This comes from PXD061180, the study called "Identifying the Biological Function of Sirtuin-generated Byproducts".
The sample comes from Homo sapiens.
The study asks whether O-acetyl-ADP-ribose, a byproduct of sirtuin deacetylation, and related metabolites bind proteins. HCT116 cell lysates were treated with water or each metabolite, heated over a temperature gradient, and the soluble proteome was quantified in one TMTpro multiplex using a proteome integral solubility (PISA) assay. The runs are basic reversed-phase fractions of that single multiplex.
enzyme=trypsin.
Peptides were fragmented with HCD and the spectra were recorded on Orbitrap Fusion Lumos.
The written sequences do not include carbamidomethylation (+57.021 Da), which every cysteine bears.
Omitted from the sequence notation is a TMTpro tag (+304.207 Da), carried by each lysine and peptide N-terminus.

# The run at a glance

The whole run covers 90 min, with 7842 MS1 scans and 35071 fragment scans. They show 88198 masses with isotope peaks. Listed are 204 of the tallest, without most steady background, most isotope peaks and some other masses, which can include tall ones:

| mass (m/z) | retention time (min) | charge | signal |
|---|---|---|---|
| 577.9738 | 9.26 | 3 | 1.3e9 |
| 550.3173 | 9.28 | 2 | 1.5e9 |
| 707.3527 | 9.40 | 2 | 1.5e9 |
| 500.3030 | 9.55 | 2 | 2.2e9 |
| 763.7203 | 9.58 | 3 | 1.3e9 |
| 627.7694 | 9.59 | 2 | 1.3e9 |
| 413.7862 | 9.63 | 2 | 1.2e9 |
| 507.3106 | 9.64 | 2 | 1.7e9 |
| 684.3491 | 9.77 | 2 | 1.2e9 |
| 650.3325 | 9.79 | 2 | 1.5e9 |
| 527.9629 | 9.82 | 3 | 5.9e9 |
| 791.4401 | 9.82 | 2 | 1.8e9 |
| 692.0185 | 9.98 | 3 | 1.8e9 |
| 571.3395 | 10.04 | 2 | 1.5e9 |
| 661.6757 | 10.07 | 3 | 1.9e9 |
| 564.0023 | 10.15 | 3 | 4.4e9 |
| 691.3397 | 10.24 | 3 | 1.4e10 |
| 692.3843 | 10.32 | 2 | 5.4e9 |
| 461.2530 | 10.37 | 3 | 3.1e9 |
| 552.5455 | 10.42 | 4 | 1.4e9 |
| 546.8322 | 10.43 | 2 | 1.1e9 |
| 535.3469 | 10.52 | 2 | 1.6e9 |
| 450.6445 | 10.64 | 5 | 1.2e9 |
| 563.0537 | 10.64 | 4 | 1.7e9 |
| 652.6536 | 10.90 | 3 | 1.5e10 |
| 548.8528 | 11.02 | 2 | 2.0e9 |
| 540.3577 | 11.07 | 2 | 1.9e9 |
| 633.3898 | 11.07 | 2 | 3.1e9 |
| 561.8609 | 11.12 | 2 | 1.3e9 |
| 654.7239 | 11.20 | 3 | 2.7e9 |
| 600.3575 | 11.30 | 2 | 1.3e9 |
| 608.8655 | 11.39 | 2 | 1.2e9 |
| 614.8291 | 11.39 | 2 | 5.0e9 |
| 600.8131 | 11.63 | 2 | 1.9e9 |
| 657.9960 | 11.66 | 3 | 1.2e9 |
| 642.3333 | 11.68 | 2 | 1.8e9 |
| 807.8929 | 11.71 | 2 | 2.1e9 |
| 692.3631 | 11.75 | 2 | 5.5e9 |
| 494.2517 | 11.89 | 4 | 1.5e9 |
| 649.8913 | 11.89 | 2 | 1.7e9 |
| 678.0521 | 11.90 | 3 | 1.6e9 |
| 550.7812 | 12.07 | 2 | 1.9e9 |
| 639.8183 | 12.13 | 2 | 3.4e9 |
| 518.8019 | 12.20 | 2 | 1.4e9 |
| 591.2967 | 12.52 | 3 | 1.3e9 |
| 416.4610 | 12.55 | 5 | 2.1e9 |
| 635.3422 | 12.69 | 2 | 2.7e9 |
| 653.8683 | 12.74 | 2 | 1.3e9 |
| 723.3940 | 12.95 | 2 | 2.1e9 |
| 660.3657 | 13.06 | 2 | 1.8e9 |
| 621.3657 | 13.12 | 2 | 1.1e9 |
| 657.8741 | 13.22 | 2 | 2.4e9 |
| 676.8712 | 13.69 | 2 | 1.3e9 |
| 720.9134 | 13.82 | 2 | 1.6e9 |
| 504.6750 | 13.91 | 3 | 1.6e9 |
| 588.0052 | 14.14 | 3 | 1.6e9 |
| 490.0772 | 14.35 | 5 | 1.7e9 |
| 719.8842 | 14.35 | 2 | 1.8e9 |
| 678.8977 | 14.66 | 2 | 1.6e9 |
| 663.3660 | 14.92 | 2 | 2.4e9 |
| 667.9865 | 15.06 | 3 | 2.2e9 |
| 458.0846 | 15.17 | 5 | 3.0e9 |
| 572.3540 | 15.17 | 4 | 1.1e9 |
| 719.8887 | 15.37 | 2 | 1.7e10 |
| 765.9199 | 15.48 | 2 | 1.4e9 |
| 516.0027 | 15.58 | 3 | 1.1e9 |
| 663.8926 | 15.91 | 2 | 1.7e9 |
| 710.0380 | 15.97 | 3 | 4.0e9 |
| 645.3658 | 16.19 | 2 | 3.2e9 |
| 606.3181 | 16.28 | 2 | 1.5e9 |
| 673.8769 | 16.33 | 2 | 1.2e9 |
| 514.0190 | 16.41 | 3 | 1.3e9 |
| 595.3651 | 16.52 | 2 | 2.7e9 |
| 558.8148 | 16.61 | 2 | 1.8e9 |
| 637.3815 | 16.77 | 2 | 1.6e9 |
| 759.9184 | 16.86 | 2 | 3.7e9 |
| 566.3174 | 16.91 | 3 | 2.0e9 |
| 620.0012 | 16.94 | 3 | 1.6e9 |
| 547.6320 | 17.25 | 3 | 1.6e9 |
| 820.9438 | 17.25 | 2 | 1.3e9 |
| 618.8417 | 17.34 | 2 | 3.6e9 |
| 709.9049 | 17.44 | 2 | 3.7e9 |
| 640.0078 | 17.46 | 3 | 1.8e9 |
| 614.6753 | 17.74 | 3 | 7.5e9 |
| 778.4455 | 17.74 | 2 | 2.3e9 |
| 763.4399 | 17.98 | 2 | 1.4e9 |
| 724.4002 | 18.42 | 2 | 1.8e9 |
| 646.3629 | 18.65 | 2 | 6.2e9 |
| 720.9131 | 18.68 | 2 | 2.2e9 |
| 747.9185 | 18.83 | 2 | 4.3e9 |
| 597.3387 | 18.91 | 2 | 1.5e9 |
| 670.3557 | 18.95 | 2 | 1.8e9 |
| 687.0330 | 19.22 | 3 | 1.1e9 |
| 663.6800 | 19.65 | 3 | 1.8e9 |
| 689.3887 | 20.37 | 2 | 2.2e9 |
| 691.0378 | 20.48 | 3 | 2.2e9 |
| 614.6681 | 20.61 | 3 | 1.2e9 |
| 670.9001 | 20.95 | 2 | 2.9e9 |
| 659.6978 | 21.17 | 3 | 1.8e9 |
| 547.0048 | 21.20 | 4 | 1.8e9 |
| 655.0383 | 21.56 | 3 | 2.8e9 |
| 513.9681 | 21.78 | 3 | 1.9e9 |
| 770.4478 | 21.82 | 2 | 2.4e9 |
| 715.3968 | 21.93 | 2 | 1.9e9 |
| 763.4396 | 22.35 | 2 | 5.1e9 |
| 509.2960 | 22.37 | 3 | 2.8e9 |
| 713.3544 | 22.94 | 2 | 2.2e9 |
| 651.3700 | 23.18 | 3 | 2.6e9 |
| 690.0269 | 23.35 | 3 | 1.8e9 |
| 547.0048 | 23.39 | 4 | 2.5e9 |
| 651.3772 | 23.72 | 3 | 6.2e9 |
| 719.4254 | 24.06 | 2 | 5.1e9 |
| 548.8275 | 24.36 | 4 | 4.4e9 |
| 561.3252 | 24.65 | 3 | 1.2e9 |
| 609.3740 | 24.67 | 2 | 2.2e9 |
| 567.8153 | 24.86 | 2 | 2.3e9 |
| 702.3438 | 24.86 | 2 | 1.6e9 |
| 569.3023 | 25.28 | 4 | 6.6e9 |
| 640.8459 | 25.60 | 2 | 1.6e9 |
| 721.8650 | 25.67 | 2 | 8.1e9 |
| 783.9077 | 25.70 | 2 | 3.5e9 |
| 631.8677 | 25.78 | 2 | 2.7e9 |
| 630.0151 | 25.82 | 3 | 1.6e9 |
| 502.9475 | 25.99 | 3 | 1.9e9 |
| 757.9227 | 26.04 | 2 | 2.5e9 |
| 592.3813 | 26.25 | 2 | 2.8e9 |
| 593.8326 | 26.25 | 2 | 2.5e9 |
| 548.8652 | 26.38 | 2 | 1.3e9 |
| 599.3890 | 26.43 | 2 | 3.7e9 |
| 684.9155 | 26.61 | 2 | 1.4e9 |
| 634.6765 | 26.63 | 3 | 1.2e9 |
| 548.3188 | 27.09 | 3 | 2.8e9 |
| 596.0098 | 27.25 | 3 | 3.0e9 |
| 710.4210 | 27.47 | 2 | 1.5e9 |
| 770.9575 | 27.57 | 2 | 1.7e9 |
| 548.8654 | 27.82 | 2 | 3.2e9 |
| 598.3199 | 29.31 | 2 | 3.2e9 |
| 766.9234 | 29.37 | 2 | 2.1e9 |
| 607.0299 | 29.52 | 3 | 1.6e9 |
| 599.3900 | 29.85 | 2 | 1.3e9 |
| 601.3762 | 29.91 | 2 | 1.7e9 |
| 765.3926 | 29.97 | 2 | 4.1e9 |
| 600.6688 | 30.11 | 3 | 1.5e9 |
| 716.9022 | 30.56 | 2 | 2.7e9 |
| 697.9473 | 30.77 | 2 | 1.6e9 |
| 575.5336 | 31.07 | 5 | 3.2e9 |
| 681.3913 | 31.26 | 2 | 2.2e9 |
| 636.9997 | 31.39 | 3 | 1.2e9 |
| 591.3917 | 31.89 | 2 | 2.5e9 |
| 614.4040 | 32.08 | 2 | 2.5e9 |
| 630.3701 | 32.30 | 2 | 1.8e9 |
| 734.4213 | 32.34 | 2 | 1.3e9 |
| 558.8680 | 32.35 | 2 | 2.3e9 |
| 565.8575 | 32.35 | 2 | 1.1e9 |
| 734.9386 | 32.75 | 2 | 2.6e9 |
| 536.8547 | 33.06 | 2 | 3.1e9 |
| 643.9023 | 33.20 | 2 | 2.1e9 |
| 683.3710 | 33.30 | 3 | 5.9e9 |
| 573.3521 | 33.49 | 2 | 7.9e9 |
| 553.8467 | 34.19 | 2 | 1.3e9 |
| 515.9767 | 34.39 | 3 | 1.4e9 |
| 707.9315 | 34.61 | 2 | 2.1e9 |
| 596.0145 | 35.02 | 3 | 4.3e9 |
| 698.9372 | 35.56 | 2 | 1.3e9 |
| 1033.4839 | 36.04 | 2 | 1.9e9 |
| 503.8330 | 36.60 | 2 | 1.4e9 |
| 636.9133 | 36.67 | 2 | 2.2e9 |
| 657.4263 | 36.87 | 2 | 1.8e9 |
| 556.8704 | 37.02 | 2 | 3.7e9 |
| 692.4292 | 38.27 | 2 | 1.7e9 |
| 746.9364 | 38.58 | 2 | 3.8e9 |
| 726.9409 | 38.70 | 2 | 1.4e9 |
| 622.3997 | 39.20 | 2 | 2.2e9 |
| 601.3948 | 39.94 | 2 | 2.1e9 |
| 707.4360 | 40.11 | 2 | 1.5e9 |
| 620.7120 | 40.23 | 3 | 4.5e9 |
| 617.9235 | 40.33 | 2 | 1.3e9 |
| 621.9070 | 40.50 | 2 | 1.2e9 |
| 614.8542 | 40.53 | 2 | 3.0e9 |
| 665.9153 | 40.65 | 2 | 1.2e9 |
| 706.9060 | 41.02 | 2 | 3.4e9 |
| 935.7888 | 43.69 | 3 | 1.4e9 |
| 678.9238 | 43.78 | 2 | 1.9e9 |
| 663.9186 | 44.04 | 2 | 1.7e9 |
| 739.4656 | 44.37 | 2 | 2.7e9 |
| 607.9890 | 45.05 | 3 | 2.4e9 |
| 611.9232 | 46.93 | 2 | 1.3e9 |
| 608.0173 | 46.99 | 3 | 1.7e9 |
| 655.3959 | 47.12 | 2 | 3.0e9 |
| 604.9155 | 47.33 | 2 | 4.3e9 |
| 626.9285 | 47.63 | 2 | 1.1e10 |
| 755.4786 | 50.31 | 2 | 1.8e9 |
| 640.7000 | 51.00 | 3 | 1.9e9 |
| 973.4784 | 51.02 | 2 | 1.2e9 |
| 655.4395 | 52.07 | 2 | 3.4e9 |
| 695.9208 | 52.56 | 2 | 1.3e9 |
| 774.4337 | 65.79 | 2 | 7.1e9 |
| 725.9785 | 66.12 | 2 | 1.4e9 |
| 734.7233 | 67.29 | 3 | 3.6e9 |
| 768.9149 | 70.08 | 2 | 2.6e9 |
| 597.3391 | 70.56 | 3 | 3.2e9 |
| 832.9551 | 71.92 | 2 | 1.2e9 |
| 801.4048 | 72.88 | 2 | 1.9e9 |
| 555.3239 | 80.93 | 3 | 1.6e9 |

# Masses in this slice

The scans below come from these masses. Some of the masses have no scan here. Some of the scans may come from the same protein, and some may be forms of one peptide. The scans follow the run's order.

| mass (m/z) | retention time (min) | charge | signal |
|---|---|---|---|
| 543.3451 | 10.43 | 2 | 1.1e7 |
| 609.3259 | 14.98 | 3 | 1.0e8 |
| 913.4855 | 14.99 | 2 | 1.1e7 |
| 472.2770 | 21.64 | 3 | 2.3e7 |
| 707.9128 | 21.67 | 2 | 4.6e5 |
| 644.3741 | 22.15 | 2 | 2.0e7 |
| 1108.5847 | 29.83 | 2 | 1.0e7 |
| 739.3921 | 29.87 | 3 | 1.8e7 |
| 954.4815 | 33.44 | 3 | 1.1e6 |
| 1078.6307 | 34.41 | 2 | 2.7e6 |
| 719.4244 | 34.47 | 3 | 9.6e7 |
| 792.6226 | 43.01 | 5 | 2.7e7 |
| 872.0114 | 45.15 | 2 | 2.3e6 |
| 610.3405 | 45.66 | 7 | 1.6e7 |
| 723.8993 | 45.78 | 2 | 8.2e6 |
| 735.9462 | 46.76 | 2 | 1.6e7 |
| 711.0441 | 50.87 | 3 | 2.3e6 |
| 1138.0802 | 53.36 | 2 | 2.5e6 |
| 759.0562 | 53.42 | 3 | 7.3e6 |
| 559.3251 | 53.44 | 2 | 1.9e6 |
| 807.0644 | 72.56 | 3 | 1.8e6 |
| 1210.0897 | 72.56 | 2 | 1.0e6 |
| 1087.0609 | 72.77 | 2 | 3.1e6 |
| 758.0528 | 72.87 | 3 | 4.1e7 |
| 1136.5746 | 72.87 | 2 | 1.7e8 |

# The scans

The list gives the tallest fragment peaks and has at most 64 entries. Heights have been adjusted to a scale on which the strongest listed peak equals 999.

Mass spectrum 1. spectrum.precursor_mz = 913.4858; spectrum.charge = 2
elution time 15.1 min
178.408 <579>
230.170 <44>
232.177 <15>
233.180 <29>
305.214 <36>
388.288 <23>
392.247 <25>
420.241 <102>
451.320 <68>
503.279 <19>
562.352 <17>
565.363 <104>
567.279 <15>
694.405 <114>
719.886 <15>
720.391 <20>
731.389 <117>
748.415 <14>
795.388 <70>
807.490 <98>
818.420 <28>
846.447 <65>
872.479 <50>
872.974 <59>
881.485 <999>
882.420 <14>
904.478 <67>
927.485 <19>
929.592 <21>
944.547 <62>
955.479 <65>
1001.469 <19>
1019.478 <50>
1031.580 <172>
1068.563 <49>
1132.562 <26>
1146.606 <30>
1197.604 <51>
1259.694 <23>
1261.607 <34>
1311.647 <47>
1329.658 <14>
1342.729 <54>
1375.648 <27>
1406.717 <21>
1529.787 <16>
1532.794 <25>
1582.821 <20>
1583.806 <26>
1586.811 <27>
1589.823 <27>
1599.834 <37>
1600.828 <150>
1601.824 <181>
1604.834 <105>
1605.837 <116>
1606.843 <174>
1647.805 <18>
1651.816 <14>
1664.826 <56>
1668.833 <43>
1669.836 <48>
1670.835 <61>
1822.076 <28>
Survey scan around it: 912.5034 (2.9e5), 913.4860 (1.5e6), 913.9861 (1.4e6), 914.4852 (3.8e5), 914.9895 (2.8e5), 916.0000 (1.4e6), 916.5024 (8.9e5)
Fragment assignments: 305.21 is cleaved tag, 392.25 is a1, 420.24 is b1, 451.32 is y1, 503.28 is b2-CH4SO, 565.36 is y2, 567.28 is b2, 694.41 is y3, 731.39 is b4-CH4SO, 795.39 is b4, 807.49 is y4, 818.42 is b5-CH4SO, 881.49 is precursor-CH4SO^2, 882.42 is b5, 904.48 is precursor-H2O^2, 944.55 is y5, 955.48 is b6-CH4SO, 1001.47 is b6-H2O, 1019.48 is b6, 1031.58 is y6, 1068.56 is b7-CH4SO, 1132.56 is b7, 1146.61 is y7, 1197.60 is b8-CH4SO, 1259.69 is y8, 1261.61 is b8, 1311.65 is b9-CH4SO, 1342.73 is y9-CH4SO, 1375.65 is b9, 1406.72 is y9
Peptide: DM(+15.99)LDSHLENK
Confidence: 99%
Protein: NIF3-like protein 1 (NIF3L1, Q9GZT8)

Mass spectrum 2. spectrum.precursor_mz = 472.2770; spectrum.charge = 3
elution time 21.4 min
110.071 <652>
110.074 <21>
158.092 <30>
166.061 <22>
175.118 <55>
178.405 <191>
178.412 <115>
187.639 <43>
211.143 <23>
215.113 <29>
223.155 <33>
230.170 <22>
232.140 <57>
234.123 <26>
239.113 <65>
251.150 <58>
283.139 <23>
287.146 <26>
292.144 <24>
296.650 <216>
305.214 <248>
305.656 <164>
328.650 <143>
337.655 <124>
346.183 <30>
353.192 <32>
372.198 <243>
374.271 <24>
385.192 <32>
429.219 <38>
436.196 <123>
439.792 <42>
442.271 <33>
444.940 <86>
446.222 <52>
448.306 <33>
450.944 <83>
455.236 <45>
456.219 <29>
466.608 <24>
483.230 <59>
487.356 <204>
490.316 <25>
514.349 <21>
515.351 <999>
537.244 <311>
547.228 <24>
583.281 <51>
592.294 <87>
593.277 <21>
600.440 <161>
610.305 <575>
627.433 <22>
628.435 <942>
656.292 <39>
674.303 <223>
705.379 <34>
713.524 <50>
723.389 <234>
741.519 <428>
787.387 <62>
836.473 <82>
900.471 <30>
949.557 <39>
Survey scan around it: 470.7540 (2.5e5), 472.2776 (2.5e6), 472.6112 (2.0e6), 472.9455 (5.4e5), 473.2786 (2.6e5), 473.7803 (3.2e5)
Fragment assignments: 110.07 is immonium H, 158.09 is y1-NH3, 175.12 is y1, 215.11 is y2-NH3, 223.16 is int. LH-CO, 232.14 is y2, 239.11 is int. HT, 251.15 is int. LH, 305.21 is cleaved tag, 305.66 is y6-CH4SO^2, 328.65 is y6-H2O^2, 337.66 is y6^2, 372.20 is y4-CH4SO, 374.27 is a1, 385.19 is y7-H2O^2, 436.20 is y4, 439.79 is b5^2, 450.94 is precursor-CH4SO^3, 487.36 is a2, 490.32 is b6^2, 515.35 is b2, 537.24 is y5, 600.44 is a3, 610.31 is y6-CH4SO, 628.44 is b3, 656.29 is y6-H2O, 674.30 is y6, 713.52 is a4, 723.39 is y7-CH4SO, 741.52 is b4, 787.39 is y7, 836.47 is y8-CH4SO, 900.47 is y8, 949.56 is y9-CH4SO
Peptide: PLLLHTGM(+15.99)GR
Confidence: 99%
Protein: NIF3-like protein 1 (NIF3L1, Q9GZT8)

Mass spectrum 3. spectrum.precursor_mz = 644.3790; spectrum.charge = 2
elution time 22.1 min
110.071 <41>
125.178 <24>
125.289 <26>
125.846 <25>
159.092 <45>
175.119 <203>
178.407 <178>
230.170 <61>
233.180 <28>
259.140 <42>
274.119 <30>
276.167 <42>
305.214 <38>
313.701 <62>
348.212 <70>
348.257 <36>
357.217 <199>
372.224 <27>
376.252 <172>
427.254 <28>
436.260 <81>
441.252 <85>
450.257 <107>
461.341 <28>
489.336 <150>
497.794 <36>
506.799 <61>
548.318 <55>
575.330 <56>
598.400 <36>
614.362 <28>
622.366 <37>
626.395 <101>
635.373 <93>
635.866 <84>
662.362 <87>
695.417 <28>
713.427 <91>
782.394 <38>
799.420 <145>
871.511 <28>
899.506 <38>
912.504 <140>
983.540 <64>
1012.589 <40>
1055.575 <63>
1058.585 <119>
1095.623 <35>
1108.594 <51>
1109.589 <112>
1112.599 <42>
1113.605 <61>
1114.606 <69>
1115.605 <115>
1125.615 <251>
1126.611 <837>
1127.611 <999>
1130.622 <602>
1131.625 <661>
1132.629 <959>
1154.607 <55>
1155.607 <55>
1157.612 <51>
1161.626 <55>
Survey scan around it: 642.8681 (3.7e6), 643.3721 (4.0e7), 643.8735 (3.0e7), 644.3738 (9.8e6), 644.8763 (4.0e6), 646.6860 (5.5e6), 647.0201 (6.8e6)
Fragment assignments: 110.07 is immonium H, 159.09 is immonium W, 175.12 is y1, 259.14 is y2-NH3, 276.17 is y2, 305.21 is cleaved tag, 348.21 is b4-H2O^2, 348.26 is a1, 357.22 is b4^2, 372.22 is y3-NH3, 376.25 is b1, 441.25 is b5-H2O^2, 450.26 is b5^2, 461.34 is a2, 489.34 is b2, 497.79 is b6-H2O^2, 506.80 is b6^2, 548.32 is b7-H2O^2, 575.33 is y4, 598.40 is a3, 626.40 is b3, 635.37 is precursor-H2O^2, 635.87 is precursor-NH3^2, 662.36 is y5, 695.42 is b4-H2O, 713.43 is b4, 782.39 is y6-NH3, 799.42 is y6, 871.51 is a5, 899.51 is b5, 912.50 is y7, 1012.59 is b6, 1095.62 is b7-H2O
Peptide: AIHSWLTR
Confidence: 99%
Protein: Proteasome subunit beta type-4 (PSMB4, P28070)

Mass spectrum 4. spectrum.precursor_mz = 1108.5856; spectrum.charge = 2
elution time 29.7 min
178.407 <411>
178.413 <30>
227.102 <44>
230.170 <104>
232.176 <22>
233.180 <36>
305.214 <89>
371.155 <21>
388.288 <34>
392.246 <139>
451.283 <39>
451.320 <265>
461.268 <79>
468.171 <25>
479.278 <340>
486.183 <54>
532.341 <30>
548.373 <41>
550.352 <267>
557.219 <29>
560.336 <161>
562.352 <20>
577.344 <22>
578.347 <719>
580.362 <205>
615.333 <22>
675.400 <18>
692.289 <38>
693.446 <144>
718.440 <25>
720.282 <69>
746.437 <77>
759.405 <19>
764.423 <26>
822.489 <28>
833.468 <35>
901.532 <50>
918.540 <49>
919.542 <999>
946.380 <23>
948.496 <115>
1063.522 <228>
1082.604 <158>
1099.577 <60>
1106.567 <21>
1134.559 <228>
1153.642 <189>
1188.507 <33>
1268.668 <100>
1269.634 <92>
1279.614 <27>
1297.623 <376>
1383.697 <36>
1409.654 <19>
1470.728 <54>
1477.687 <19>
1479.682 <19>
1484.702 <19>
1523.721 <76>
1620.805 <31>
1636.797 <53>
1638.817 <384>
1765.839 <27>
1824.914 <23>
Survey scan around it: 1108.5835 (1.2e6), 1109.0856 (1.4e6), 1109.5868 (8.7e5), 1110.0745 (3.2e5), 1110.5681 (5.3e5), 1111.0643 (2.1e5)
Fragment assignments: 227.10 is int. PE, 305.21 is cleaved tag, 371.16 is int. PASD, 392.25 is b1, 451.28 is a2, 451.32 is y1, 461.27 is b2-H2O, 479.28 is b2, 486.18 is int. PASDD, 550.35 is a3, 557.22 is int. PASDDA, 560.34 is b3-H2O, 562.35 is y2-H2O, 578.35 is b3, 580.36 is y2, 675.40 is b4, 693.45 is y3, 718.44 is a5, 746.44 is b5, 822.49 is y4, 833.47 is b6, 901.53 is y5-H2O, 919.54 is y5, 948.50 is b7, 1063.52 is b8, 1082.60 is y6, 1099.58 is precursor-H2O^2, 1106.57 is a9, 1134.56 is b9, 1153.64 is y7, 1268.67 is y8, 1269.63 is a10, 1279.61 is b10-H2O, 1297.62 is b10, 1383.70 is y9, 1470.73 is y10, 1523.72 is b12, 1620.81 is y12-H2O, 1636.80 is b13, 1638.82 is y12, 1765.84 is b14, 1824.91 is y14
Peptide: SSVPASDDAYPEIEK
Confidence: 99%
Protein: Securin (PTTG1, O95997) (or a close relative)

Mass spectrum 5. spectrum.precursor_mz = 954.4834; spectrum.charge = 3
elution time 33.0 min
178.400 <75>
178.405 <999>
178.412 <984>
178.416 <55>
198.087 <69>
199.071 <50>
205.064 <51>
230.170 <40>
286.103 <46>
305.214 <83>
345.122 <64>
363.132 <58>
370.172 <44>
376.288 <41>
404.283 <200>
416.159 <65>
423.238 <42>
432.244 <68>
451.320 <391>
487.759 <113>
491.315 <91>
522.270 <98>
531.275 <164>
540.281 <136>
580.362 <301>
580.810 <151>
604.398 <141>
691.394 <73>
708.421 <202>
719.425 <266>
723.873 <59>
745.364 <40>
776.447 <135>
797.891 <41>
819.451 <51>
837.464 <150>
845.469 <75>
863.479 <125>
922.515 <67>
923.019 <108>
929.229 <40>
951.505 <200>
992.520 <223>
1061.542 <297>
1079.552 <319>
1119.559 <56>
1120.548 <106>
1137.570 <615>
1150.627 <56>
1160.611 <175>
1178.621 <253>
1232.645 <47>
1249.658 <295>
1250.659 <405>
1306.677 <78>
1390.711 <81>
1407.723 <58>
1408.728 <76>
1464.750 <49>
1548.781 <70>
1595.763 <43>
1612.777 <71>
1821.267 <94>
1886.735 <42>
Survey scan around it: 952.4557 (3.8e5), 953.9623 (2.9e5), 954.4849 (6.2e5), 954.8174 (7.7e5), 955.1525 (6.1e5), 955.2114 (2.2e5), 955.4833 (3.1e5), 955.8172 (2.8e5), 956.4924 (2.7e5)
Fragment assignments: 205.06 is int. GM(+15.99), 305.21 is cleaved tag, 363.13 is int. GTGM(+15.99), 376.29 is a1, 404.28 is b1, 451.32 is y1, 491.32 is b2, 580.36 is y2, 604.40 is b3, 691.39 is y3-NH3, 708.42 is y3, 719.43 is b4, 776.45 is b5, 797.89 is y12-H2O^2, 819.45 is y4-H2O, 837.46 is y4, 845.47 is b6-H2O, 863.48 is b6, 951.51 is y5, 992.52 is b7, 1061.54 is b8-H2O, 1079.55 is b8, 1119.56 is y7-H2O, 1120.55 is y7-NH3, 1137.57 is y7, 1150.63 is a9, 1160.61 is b9-H2O, 1178.62 is b9, 1232.65 is y8-H2O, 1249.66 is b10, 1250.66 is y8, 1306.68 is b11, 1390.71 is y10-CH4SO, 1407.72 is b12, 1408.73 is b12+i, 1464.75 is b13, 1548.78 is y12-CH4SO, 1595.76 is y12-NH3, 1612.78 is y12
Peptide: VSIDGSESVAGTGM(+15.99)IGENEQEK
Confidence: 99%
Protein: Zinc finger protein 143 (ZNF143, P52747)

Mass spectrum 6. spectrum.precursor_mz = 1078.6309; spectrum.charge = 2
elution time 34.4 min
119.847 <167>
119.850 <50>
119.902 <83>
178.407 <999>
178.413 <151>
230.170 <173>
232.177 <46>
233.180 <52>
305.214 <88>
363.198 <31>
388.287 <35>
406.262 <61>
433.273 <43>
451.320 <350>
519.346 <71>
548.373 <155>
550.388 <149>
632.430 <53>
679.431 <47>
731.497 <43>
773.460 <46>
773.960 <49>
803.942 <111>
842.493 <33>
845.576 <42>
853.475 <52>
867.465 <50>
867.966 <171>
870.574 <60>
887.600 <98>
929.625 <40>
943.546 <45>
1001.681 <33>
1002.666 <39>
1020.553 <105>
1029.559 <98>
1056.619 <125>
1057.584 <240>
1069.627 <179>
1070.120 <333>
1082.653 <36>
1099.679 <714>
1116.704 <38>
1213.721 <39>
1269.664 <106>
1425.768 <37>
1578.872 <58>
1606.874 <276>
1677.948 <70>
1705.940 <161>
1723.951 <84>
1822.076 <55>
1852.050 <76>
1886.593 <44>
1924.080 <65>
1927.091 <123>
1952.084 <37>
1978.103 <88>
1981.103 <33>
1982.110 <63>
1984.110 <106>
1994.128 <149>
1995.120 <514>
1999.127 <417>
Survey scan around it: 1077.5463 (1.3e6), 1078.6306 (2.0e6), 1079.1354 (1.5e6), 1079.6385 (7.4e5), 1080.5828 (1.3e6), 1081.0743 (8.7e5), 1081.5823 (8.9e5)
Fragment assignments: 305.21 is cleaved tag, 406.26 is b1, 451.32 is y1, 519.35 is b2, 550.39 is y2, 632.43 is b3, 679.43 is y3, 731.50 is b4, 803.94 is b11^2, 842.49 is y4, 853.48 is b12^2, 870.57 is b5-NH3, 887.60 is b5, 943.55 is y5, 1057.58 is y6, 1069.63 is precursor-H2O^2, 1070.12 is precursor-NH3^2, 1082.65 is b7-NH3, 1099.68 is b7, 1213.72 is b8, 1269.66 is y8, 1425.77 is y9, 1578.87 is a11, 1606.87 is b11, 1677.95 is a12, 1705.94 is b12
Peptide: TLIVRPDNTYEVK
Confidence: 99%
Protein: Calreticulin (CALR, P27797)

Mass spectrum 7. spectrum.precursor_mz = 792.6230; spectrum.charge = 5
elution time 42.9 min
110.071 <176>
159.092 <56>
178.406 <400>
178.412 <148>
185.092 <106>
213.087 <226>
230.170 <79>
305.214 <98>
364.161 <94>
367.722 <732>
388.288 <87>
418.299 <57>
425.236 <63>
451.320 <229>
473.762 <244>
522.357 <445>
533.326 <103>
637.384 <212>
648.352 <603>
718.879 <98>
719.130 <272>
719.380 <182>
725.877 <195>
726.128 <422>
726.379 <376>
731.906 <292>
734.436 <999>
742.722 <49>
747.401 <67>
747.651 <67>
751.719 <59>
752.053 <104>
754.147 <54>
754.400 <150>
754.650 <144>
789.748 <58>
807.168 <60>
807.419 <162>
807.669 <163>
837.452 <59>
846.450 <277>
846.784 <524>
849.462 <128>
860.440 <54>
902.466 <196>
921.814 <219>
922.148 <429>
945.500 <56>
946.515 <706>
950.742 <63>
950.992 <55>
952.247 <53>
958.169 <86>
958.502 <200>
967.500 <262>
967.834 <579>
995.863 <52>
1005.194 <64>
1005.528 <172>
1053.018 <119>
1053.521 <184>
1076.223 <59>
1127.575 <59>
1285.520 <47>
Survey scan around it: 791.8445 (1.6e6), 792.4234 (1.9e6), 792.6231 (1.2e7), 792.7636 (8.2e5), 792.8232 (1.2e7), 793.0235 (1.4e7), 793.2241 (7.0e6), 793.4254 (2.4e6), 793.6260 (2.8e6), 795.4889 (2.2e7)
Fragment assignments: 110.07 is immonium H, 159.09 is immonium W, 185.09 is int. DP-CO, 213.09 is int. DP, 305.21 is cleaved tag, 364.16 is int. PEH, 367.72 is y4^2, 418.30 is b1, 425.24 is y5^2, 451.32 is y1, 473.76 is y6^2, 522.36 is y2, 533.33 is b2, 637.38 is y3, 648.35 is b3, 731.91 is b8^2, 734.44 is y4, 846.45 is b5, 849.46 is y5, 902.47 is b11^2, 921.81 is b16^3, 922.15 is b16^3+i, 946.52 is y6, 967.50 is b17^3, 967.83 is b17^3+i, 1005.19 is b18^3, 1005.53 is b18^3+i, 1053.02 is b13^2, 1053.52 is b13^2+i
Peptide: IDDPTD(-18.01)SKPEDWDKPEHIPDPDAK
Confidence: 50%
Other contenders: IDDPTDS(-18.01)KPEDWDKPEHIPDPDAK (confidence 30%)
Localization is not certain.
Protein: Calreticulin (CALR, P27797), if the peptide is right

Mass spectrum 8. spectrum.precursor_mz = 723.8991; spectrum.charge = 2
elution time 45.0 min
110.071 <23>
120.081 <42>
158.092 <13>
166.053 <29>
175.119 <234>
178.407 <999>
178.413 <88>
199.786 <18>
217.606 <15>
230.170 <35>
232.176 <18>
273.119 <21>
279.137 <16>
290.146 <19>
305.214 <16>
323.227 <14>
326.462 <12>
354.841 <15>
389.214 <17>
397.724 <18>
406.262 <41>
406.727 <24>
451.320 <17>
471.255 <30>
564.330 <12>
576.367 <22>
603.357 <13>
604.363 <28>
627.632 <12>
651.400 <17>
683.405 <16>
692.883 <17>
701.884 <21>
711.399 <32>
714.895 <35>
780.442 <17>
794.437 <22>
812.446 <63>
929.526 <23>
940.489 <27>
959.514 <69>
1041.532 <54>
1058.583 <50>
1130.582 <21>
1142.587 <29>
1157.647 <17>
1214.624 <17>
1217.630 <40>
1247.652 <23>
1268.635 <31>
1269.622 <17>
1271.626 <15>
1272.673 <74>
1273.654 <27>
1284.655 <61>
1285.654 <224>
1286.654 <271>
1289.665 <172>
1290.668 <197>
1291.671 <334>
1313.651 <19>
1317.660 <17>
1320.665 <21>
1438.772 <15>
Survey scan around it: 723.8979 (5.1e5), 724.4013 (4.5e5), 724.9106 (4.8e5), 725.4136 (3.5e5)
Fragment assignments: 120.08 is immonium F, 158.09 is y1-NH3, 175.12 is y1, 273.12 is y2-NH3, 290.15 is y2, 305.21 is cleaved tag, 389.21 is y3, 406.26 is b1, 471.26 is y4-NH3, 564.33 is b3, 683.41 is a4, 711.40 is b4, 714.90 is precursor-H2O^2, 794.44 is b5-H2O, 812.45 is b5, 940.49 is y8, 959.51 is b6, 1041.53 is y9, 1058.58 is b7, 1157.65 is b8, 1272.67 is b9
Peptide: TTGFTFVVDR
Confidence: 99%
Protein: Lysocardiolipin acyltransferase 1 (LCLAT1, Q6UWP7)

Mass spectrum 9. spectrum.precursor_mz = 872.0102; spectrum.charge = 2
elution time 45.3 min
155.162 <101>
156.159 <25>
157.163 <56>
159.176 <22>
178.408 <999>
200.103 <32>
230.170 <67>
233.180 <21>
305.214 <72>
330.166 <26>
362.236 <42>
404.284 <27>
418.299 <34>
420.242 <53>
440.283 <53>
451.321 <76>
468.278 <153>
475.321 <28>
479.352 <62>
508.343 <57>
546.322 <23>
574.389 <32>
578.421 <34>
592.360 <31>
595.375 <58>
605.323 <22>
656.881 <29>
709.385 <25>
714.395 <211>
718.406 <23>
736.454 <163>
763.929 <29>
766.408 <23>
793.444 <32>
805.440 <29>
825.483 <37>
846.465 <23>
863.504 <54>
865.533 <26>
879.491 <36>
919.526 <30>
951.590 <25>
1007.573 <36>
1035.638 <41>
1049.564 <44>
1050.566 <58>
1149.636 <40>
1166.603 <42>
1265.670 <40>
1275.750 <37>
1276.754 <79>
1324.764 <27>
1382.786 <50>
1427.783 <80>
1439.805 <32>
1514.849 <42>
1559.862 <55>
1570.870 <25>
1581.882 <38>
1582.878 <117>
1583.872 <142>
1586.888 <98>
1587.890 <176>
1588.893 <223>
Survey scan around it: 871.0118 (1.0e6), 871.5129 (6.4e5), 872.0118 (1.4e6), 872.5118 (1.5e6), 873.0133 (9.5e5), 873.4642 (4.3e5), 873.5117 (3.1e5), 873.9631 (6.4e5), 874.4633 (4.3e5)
Fragment assignments: 305.21 is cleaved tag, 420.24 is b1, 451.32 is y1, 508.34 is y2, 595.38 is y3, 605.32 is b3, 718.41 is b4, 805.44 is b5, 825.48 is y5, 1049.56 is b7
Peptide: DQGLSIMVSGK
Confidence: 90%
Protein: Vigilin (HDLBP, Q00341)

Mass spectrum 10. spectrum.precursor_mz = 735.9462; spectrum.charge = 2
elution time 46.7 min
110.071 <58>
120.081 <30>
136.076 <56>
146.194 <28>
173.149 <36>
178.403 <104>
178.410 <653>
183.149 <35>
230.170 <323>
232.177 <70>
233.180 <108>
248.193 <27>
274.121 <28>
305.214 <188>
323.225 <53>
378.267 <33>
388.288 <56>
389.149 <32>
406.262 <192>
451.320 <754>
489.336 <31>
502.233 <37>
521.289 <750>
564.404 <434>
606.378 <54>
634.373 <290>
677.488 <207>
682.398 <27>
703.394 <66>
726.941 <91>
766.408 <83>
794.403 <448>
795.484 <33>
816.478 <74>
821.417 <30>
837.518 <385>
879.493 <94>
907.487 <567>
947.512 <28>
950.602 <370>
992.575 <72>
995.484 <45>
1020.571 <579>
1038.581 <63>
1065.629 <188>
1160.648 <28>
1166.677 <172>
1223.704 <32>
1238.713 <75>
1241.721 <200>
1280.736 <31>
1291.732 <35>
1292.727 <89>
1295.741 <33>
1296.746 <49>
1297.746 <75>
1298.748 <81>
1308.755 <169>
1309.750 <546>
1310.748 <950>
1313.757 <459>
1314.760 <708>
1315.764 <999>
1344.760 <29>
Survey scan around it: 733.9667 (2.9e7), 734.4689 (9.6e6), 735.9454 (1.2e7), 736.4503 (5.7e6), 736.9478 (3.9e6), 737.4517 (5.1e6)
Fragment assignments: 274.12 is int. IC, 305.21 is cleaved tag, 378.27 is a1, 389.15 is int. DIC, 406.26 is b1, 451.32 is y1, 502.23 is int. DICL, 521.29 is b2, 564.40 is y2, 606.38 is a3, 634.37 is b3, 677.49 is y3, 726.94 is precursor-H2O^2, 766.41 is a4, 794.40 is b4, 837.52 is y4, 879.49 is a5, 907.49 is b5, 950.60 is y5, 992.58 is a6, 1020.57 is b6, 1065.63 is y6
Peptide: TDICLLK
Confidence: 99%
Protein: Dual specificity protein phosphatase 4 (DUSP4, Q13115)

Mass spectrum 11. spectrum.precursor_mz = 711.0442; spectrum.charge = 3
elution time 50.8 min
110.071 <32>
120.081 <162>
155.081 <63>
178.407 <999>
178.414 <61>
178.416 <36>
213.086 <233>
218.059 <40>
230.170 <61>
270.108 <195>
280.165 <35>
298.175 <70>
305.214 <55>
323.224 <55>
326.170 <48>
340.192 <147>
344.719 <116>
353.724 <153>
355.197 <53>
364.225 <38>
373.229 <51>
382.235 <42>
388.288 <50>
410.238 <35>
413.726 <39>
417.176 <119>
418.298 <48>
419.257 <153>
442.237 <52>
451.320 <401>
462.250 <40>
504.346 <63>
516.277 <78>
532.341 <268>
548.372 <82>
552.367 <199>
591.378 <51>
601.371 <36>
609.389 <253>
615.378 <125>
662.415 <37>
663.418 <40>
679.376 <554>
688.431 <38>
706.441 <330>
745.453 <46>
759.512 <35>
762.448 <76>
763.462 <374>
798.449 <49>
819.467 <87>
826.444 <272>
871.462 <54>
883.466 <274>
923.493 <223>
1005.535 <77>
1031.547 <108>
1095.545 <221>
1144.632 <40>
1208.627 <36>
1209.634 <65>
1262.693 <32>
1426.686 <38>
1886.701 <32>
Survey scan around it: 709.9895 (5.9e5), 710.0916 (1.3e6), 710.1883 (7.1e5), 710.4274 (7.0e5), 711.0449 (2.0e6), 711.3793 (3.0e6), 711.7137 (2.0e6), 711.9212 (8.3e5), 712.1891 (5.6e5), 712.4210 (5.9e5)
Fragment assignments: 120.08 is immonium F, 155.08 is int. GP, 213.09 is int. PD, 218.06 is int. CG, 270.11 is int. GPD, 305.21 is cleaved tag, 326.17 is int. PDI, 344.72 is y4-H2O^2, 353.72 is y4^2, 373.23 is y5-H2O^2, 382.24 is y5^2, 417.18 is int. FGPD, 419.26 is b1, 451.32 is y1, 462.25 is y6^2, 504.35 is a2, 532.34 is b2, 552.37 is y2, 591.38 is y3-H2O, 609.39 is y3, 615.38 is b3-CH4SO, 679.38 is b3, 688.43 is y4-H2O, 706.44 is y4, 745.45 is y5-H2O, 762.45 is b4-CH4SO, 763.46 is y5, 798.45 is a4, 819.47 is b5-CH4SO, 826.44 is b4, 883.47 is b5, 923.49 is y6, 1031.55 is b7-CH4SO, 1095.55 is b7, 1144.63 is b8-CH4SO, 1208.63 is b8
Peptide: NIM(+15.99)FGPDICGPGTK
Confidence: 99%
Protein: Calreticulin (CALR, P27797)

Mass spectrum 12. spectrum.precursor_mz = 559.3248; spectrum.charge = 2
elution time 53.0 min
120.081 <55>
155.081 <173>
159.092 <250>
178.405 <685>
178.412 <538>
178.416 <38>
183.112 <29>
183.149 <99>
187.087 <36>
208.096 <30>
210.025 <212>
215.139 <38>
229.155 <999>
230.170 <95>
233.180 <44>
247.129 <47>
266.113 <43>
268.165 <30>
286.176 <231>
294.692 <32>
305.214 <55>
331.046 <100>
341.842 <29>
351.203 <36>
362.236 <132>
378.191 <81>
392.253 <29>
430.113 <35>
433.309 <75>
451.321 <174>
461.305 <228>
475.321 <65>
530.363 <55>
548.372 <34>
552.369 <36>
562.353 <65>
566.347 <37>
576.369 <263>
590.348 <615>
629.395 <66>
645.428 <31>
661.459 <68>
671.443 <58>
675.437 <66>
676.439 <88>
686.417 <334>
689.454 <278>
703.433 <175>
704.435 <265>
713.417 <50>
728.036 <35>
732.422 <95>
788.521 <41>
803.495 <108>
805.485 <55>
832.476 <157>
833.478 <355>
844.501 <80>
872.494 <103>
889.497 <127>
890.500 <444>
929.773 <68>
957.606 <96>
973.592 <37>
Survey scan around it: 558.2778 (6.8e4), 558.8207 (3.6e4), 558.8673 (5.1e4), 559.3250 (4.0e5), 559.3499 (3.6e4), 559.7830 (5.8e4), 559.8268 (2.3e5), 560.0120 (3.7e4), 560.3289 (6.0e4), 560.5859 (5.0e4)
Fragment assignments: 229.16 is y2, 268.17 is y3-H2O, 286.18 is y3, 305.21 is cleaved tag, 362.24 is b1, 433.31 is a2, 461.31 is b2, 562.35 is a3, 590.35 is b3, 675.44 is a4, 703.43 is b4, 832.48 is b5, 889.50 is b6
Peptide: GVEIEGPL
Confidence: 98%
Protein: Proteasome subunit beta type-4 (PSMB4, P28070)

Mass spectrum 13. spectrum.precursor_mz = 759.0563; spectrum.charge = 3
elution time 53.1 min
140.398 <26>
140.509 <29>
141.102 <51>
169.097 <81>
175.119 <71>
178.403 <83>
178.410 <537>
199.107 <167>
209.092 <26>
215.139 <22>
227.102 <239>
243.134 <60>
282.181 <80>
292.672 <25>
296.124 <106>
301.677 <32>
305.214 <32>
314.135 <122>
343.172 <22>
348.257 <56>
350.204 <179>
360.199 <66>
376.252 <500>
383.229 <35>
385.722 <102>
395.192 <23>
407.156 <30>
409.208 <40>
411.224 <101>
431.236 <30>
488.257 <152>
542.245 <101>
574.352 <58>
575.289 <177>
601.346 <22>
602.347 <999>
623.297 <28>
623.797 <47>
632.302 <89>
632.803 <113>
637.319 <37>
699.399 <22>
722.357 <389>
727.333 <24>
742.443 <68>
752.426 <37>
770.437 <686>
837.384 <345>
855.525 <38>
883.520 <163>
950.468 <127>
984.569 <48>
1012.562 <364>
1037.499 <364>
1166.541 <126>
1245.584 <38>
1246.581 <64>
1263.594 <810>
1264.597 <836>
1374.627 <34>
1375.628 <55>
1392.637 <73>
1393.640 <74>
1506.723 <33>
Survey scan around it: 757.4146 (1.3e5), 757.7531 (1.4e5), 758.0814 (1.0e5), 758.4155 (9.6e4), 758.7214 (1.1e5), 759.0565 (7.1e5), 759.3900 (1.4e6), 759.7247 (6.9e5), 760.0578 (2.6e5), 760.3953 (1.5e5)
Fragment assignments: 141.10 is int. PA-CO, 169.10 is int. PA, 175.12 is y1, 199.11 is int. PE-CO, 209.09 is int. PE-H2O, 215.14 is int. LE-CO, 227.10 is int. PE, 243.13 is int. LE, 282.18 is int. PAL, 296.12 is int. PES-H2O, 305.21 is cleaved tag, 314.14 is int. PES, 343.17 is y3-NH3, 348.26 is a1, 360.20 is y3, 376.25 is b1, 395.19 is int. PEPA, 407.16 is int. DFSG, 411.22 is int. EPAL, 431.24 is y4, 488.26 is y5, 542.25 is int. PESLD, 574.35 is a3, 575.29 is y6, 602.35 is b3, 623.30 is y12-H2O^2, 632.30 is y12^2, 632.80 is y12^2+i, 637.32 is int. PEPALE, 699.40 is b4, 722.36 is y7, 742.44 is a5, 752.43 is b5-H2O, 770.44 is b5, 837.38 is y8, 855.53 is a6, 883.52 is b6, 950.47 is y9, 984.57 is a7, 1012.56 is b7, 1037.50 is y10, 1166.54 is y11, 1245.58 is y12-H2O, 1263.59 is y12, 1264.60 is y12+i, 1374.63 is y13-H2O, 1375.63 is y13-H2O+i, 1392.64 is y13, 1393.64 is y13+i
Peptide: APEPALEPESLDFSGAGQR
Confidence: 99%
Protein: Neuropeptide W (NPW, Q8N729)

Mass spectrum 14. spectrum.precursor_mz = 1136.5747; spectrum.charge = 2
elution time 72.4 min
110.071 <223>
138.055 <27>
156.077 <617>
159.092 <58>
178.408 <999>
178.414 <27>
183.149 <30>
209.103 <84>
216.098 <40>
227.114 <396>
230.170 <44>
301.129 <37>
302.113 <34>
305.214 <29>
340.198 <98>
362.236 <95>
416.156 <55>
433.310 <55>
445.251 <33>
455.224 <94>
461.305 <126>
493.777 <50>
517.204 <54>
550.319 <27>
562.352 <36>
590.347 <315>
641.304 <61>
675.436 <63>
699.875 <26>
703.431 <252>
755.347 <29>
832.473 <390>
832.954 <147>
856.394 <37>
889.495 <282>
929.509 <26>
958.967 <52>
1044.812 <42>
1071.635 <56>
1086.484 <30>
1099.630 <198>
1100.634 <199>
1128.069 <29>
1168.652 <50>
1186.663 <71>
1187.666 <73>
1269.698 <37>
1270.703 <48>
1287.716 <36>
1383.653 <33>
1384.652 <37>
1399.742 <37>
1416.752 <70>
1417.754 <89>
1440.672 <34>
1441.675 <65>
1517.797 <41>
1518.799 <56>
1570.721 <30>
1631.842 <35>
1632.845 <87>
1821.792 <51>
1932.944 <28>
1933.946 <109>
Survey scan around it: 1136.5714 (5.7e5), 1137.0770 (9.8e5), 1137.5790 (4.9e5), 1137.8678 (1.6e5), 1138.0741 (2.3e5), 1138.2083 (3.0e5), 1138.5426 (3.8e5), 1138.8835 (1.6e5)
Compared with scan 12, the neutral mass is about 1154.50 Da heavier. The peaks in common include scan 12's b1, b2, b3, b4, b5 and b6. Moved by the same mass: that scan's y2 to 1383.65 (y12 here), y3 to 1440.67 (y13 here).
Fragment assignments: 110.07 is immonium H, 156.08 is y1, 159.09 is immonium W, 209.10 is y2-H2O, 216.10 is int. TN, 227.11 is y2, 301.13 is int. NW, 302.11 is int. WD, 305.21 is cleaved tag, 340.20 is y3, 362.24 is b1, 416.16 is int. NWD, 433.31 is a2, 455.22 is y4, 461.31 is b2, 517.20 is int. TNWD, 562.35 is a3, 590.35 is b3, 641.30 is y5, 675.44 is a4, 703.43 is b4, 755.35 is y6, 832.47 is b5, 856.39 is y7, 889.50 is b6, 1071.64 is a8, 1086.48 is y9, 1099.63 is b8, 1100.63 is b8+i, 1128.07 is precursor-NH3^2, 1168.65 is b9-H2O, 1186.66 is b9, 1187.67 is b9+i, 1269.70 is b10-H2O, 1270.70 is b10-H2O+i, 1287.72 is b10, 1383.65 is y12, 1384.65 is y12+i, 1416.75 is b11, 1417.75 is b11+i, 1440.67 is y13, 1517.80 is b12, 1518.80 is b12+i, 1631.84 is b13, 1932.94 is b15
Peptide: GVEIEGPLSTETNWDIAH
Confidence: 99%
Protein: Proteasome subunit beta type-4 (PSMB4, P28070)

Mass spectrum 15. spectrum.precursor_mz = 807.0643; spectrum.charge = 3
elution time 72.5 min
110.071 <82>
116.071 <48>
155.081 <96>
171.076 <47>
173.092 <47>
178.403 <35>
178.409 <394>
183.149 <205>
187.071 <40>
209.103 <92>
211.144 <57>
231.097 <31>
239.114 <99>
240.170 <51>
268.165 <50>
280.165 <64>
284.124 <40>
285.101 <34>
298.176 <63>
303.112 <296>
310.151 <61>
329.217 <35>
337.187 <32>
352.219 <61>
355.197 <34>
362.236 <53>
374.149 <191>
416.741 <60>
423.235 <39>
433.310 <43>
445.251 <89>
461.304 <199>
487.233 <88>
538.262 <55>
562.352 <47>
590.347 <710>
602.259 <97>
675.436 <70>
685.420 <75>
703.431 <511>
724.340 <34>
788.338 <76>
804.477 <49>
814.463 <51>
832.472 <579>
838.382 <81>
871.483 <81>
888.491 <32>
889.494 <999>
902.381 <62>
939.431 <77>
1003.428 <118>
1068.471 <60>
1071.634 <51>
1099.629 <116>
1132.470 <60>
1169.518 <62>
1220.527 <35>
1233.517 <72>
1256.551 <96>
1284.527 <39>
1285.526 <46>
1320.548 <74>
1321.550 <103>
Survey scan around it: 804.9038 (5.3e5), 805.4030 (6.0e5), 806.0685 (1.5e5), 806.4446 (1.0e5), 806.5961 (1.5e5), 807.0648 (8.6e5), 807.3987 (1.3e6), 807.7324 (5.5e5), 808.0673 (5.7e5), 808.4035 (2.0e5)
Relative to scan 14, this peptide measures about 147.04 Da heavier. Shared peaks include scan 14's b1, b2, b3, b4, b5, b6 and b8. Moved by the same mass: scan 14's y1 to 303.11 (y2 here), y2 to 374.15 (y3 here), y3 to 487.23 (y4 here), y4 to 602.26 (y5 here), y5 to 788.34 (y6 here).
Fragment assignments: 110.07 is immonium H, 155.08 is int. GP, 183.15 is int. PL-CO, 187.07 is int. EG, 209.10 is int. AH, 211.14 is int. PL, 231.10 is int. TE, 239.11 is y2-CH4SO, 268.17 is int. GPL, 280.17 is int. PLS-H2O, 284.12 is int. EGP, 285.10 is y2-H2O, 298.18 is int. PLS, 303.11 is y2, 310.15 is y3-CH4SO, 355.20 is int. GPLS, 362.24 is b1, 374.15 is y3, 423.24 is y4-CH4SO, 433.31 is a2, 461.30 is b2, 487.23 is y4, 538.26 is y5-CH4SO, 562.35 is a3, 590.35 is b3, 602.26 is y5, 675.44 is a4, 685.42 is b4-H2O, 703.43 is b4, 724.34 is y6-CH4SO, 788.34 is y6, 804.48 is a5, 814.46 is b5-H2O, 832.47 is b5, 838.38 is y7-CH4SO, 871.48 is b6-H2O, 889.49 is b6, 902.38 is y7, 939.43 is y8-CH4SO, 1003.43 is y8, 1068.47 is y9-CH4SO, 1071.63 is a8, 1099.63 is b8, 1132.47 is y9, 1169.52 is y10-CH4SO, 1233.52 is y10, 1256.55 is y11-CH4SO, 1320.55 is y11, 1321.55 is y11+i
Peptide: GVEIEGPLSTETNWDIAHM(+15.99)
Confidence: 90%
Other contenders: GVEIEGPLSTETNWDIAH(+15.99)M (confidence 10%)
Localization is not certain.
Protein: Proteasome subunit beta type-4 (PSMB4, P28070)

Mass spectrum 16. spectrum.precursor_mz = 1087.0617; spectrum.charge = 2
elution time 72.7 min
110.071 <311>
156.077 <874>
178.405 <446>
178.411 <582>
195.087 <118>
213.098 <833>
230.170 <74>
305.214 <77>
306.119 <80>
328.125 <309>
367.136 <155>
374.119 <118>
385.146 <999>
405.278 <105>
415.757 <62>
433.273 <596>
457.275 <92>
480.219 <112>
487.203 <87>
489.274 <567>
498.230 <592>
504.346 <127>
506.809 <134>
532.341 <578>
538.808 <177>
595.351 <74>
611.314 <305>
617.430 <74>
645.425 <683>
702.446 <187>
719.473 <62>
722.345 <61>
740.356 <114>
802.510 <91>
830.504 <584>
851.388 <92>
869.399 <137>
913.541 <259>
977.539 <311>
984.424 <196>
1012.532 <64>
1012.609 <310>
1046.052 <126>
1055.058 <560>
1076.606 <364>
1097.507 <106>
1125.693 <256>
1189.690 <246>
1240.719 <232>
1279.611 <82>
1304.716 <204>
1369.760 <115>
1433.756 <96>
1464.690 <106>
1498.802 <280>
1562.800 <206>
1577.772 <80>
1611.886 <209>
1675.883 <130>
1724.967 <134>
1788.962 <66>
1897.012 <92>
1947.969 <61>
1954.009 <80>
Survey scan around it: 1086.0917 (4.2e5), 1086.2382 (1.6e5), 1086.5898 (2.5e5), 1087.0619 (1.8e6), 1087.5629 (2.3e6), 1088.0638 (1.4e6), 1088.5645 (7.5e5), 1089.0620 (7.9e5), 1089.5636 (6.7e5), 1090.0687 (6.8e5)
Fragment assignments: 110.07 is immonium H, 156.08 is y1, 195.09 is y2-H2O, 213.10 is y2, 305.21 is cleaved tag, 328.13 is y3, 367.14 is y4-H2O, 374.12 is int. DEE, 385.15 is y4, 405.28 is a1, 433.27 is b1, 480.22 is y5-H2O, 487.20 is int. IDEE, 498.23 is y5, 504.35 is a2, 532.34 is b2, 611.31 is y6, 617.43 is a3, 645.43 is b3, 702.45 is b4, 722.35 is y7-H2O, 740.36 is y7, 802.51 is a5, 830.50 is b5, 851.39 is y8-H2O, 869.40 is y8, 913.54 is b6-CH4SO, 977.54 is b6, 984.42 is y9, 1012.61 is b7-CH4SO, 1055.06 is precursor-CH4SO^2, 1076.61 is b7, 1097.51 is y10, 1125.69 is b8-CH4SO, 1189.69 is b8, 1240.72 is b9-CH4SO, 1279.61 is y12-CH4SO, 1304.72 is b9, 1369.76 is b10-CH4SO, 1433.76 is b10, 1464.69 is y14-CH4SO, 1498.80 is b11-CH4SO, 1562.80 is b11, 1577.77 is y15-CH4SO, 1611.89 is b12-CH4SO, 1675.88 is b12, 1724.97 is b13-CH4SO, 1788.96 is b13, 1897.01 is b15-CH4SO
Peptide: QVLGQM(+15.99)VIDEELLGDGH
Confidence: 99%
Protein: Proteasome subunit beta type-4 (PSMB4, P28070)

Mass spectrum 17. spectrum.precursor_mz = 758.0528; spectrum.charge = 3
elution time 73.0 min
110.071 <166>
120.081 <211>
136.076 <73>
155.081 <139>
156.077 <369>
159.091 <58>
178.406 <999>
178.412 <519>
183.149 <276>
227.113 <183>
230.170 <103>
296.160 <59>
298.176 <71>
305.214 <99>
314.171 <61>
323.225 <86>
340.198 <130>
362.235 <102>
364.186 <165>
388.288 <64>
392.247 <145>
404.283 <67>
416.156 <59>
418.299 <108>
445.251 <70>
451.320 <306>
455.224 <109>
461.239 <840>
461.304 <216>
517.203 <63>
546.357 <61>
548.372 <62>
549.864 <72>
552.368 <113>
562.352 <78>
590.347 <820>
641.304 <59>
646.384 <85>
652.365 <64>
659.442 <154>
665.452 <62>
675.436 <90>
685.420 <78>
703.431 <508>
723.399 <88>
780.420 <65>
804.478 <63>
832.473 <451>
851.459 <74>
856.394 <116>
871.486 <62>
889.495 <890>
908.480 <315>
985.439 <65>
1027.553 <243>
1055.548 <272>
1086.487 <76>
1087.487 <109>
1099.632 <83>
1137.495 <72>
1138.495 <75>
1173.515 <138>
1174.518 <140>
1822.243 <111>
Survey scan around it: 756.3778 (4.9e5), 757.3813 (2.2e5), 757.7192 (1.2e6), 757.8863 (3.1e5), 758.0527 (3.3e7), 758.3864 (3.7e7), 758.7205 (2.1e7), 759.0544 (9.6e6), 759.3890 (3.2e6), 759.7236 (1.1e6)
Same neutral mass as scan 14, in a different charge state. Shared peaks include that scan's b8, y1, y2, y3, y4, y5, y7 and y9.
Fragment assignments: 110.07 is immonium H, 155.08 is int. GP, 156.08 is y1, 159.09 is immonium W, 227.11 is y2, 298.18 is int. PLS, 305.21 is cleaved tag, 340.20 is y3, 362.24 is b1, 416.16 is int. NWD, 455.22 is y4, 461.30 is b2, 517.20 is int. TNWD, 562.35 is a3, 590.35 is b3, 641.30 is y5, 675.44 is a4, 685.42 is b4-H2O, 703.43 is b4, 804.48 is a5, 832.47 is b5, 856.39 is y7, 871.49 is b6-H2O, 889.50 is b6, 985.44 is y8, 1086.49 is y9, 1099.63 is b8, 1173.52 is y10, 1174.52 is y10+i
Peptide: GVEIEGPLSTETNWDIAH
Confidence: 99%
Protein: Proteasome subunit beta type-4 (PSMB4, P28070)

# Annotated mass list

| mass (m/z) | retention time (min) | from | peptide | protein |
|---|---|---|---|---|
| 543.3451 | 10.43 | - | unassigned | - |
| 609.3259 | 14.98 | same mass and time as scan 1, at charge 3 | DM(+15.99)LDSHLENK | NIF3L1 |
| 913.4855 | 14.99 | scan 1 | DM(+15.99)LDSHLENK | NIF3L1 |
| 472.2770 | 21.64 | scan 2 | PLLLHTGM(+15.99)GR | NIF3L1 |
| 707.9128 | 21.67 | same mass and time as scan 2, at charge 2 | PLLLHTGM(+15.99)GR | NIF3L1 |
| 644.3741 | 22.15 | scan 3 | AIHSWLTR | PSMB4 |
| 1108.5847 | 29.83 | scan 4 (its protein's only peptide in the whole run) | SSVPASDDAYPEIEK | PTTG1 (or a close relative) (rests on one peptide) |
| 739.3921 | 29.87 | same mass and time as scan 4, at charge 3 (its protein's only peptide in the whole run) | SSVPASDDAYPEIEK | PTTG1 (or a close relative) (rests on one peptide) |
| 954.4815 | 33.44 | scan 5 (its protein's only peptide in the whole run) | VSIDGSESVAGTGM(+15.99)IGENEQEK | ZNF143 (rests on one peptide) |
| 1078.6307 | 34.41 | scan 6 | TLIVRPDNTYEVK | CALR |
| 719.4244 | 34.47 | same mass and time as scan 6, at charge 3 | TLIVRPDNTYEVK | CALR |
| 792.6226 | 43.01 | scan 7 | IDDPTD(-18.01)SKPEDWDKPEHIPDPDAK (uncertain) | CALR, if the peptide is right |
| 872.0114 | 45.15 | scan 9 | DQGLSIMVSGK | HDLBP |
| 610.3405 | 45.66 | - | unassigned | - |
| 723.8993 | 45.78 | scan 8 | TTGFTFVVDR | LCLAT1 |
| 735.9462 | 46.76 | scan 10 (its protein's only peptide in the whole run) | TDICLLK | DUSP4 (rests on one peptide) |
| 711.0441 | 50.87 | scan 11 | NIM(+15.99)FGPDICGPGTK | CALR |
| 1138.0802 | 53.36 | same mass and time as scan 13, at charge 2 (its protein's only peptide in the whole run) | APEPALEPESLDFSGAGQR | NPW (rests on one peptide) |
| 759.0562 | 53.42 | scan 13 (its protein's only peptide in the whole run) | APEPALEPESLDFSGAGQR | NPW (rests on one peptide) |
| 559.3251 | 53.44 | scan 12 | GVEIEGPL | PSMB4 |
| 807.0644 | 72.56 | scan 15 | GVEIEGPLSTETNWDIAHM(+15.99) (site uncertain) | PSMB4 |
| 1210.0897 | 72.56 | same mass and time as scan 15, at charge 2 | GVEIEGPLSTETNWDIAHM(+15.99) (site uncertain) | PSMB4 |
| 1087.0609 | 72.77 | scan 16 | QVLGQM(+15.99)VIDEELLGDGH | PSMB4 |
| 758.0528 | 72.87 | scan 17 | GVEIEGPLSTETNWDIAH | PSMB4 |
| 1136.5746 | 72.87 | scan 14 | GVEIEGPLSTETNWDIAH | PSMB4 |

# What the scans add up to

- Scans 1 and 2: 2 peptides of NIF3-like protein 1 (NIF3L1, Q9GZT8). These scans cover residues 243-252 and 352-361 of its 377 residues.
- Scans 3, 12, 14, 15, 16 and 17: 5 peptides of Proteasome subunit beta type-4 (PSMB4, P28070). These scans cover residues 110-126, 132-139 and 241-259 of its 264 residues.
- Scans 6 and 11: 2 peptides of Calreticulin (CALR, P27797). These scans cover residues 129-142 and 173-185 of its 417 residues. Scan 7 may belong here too.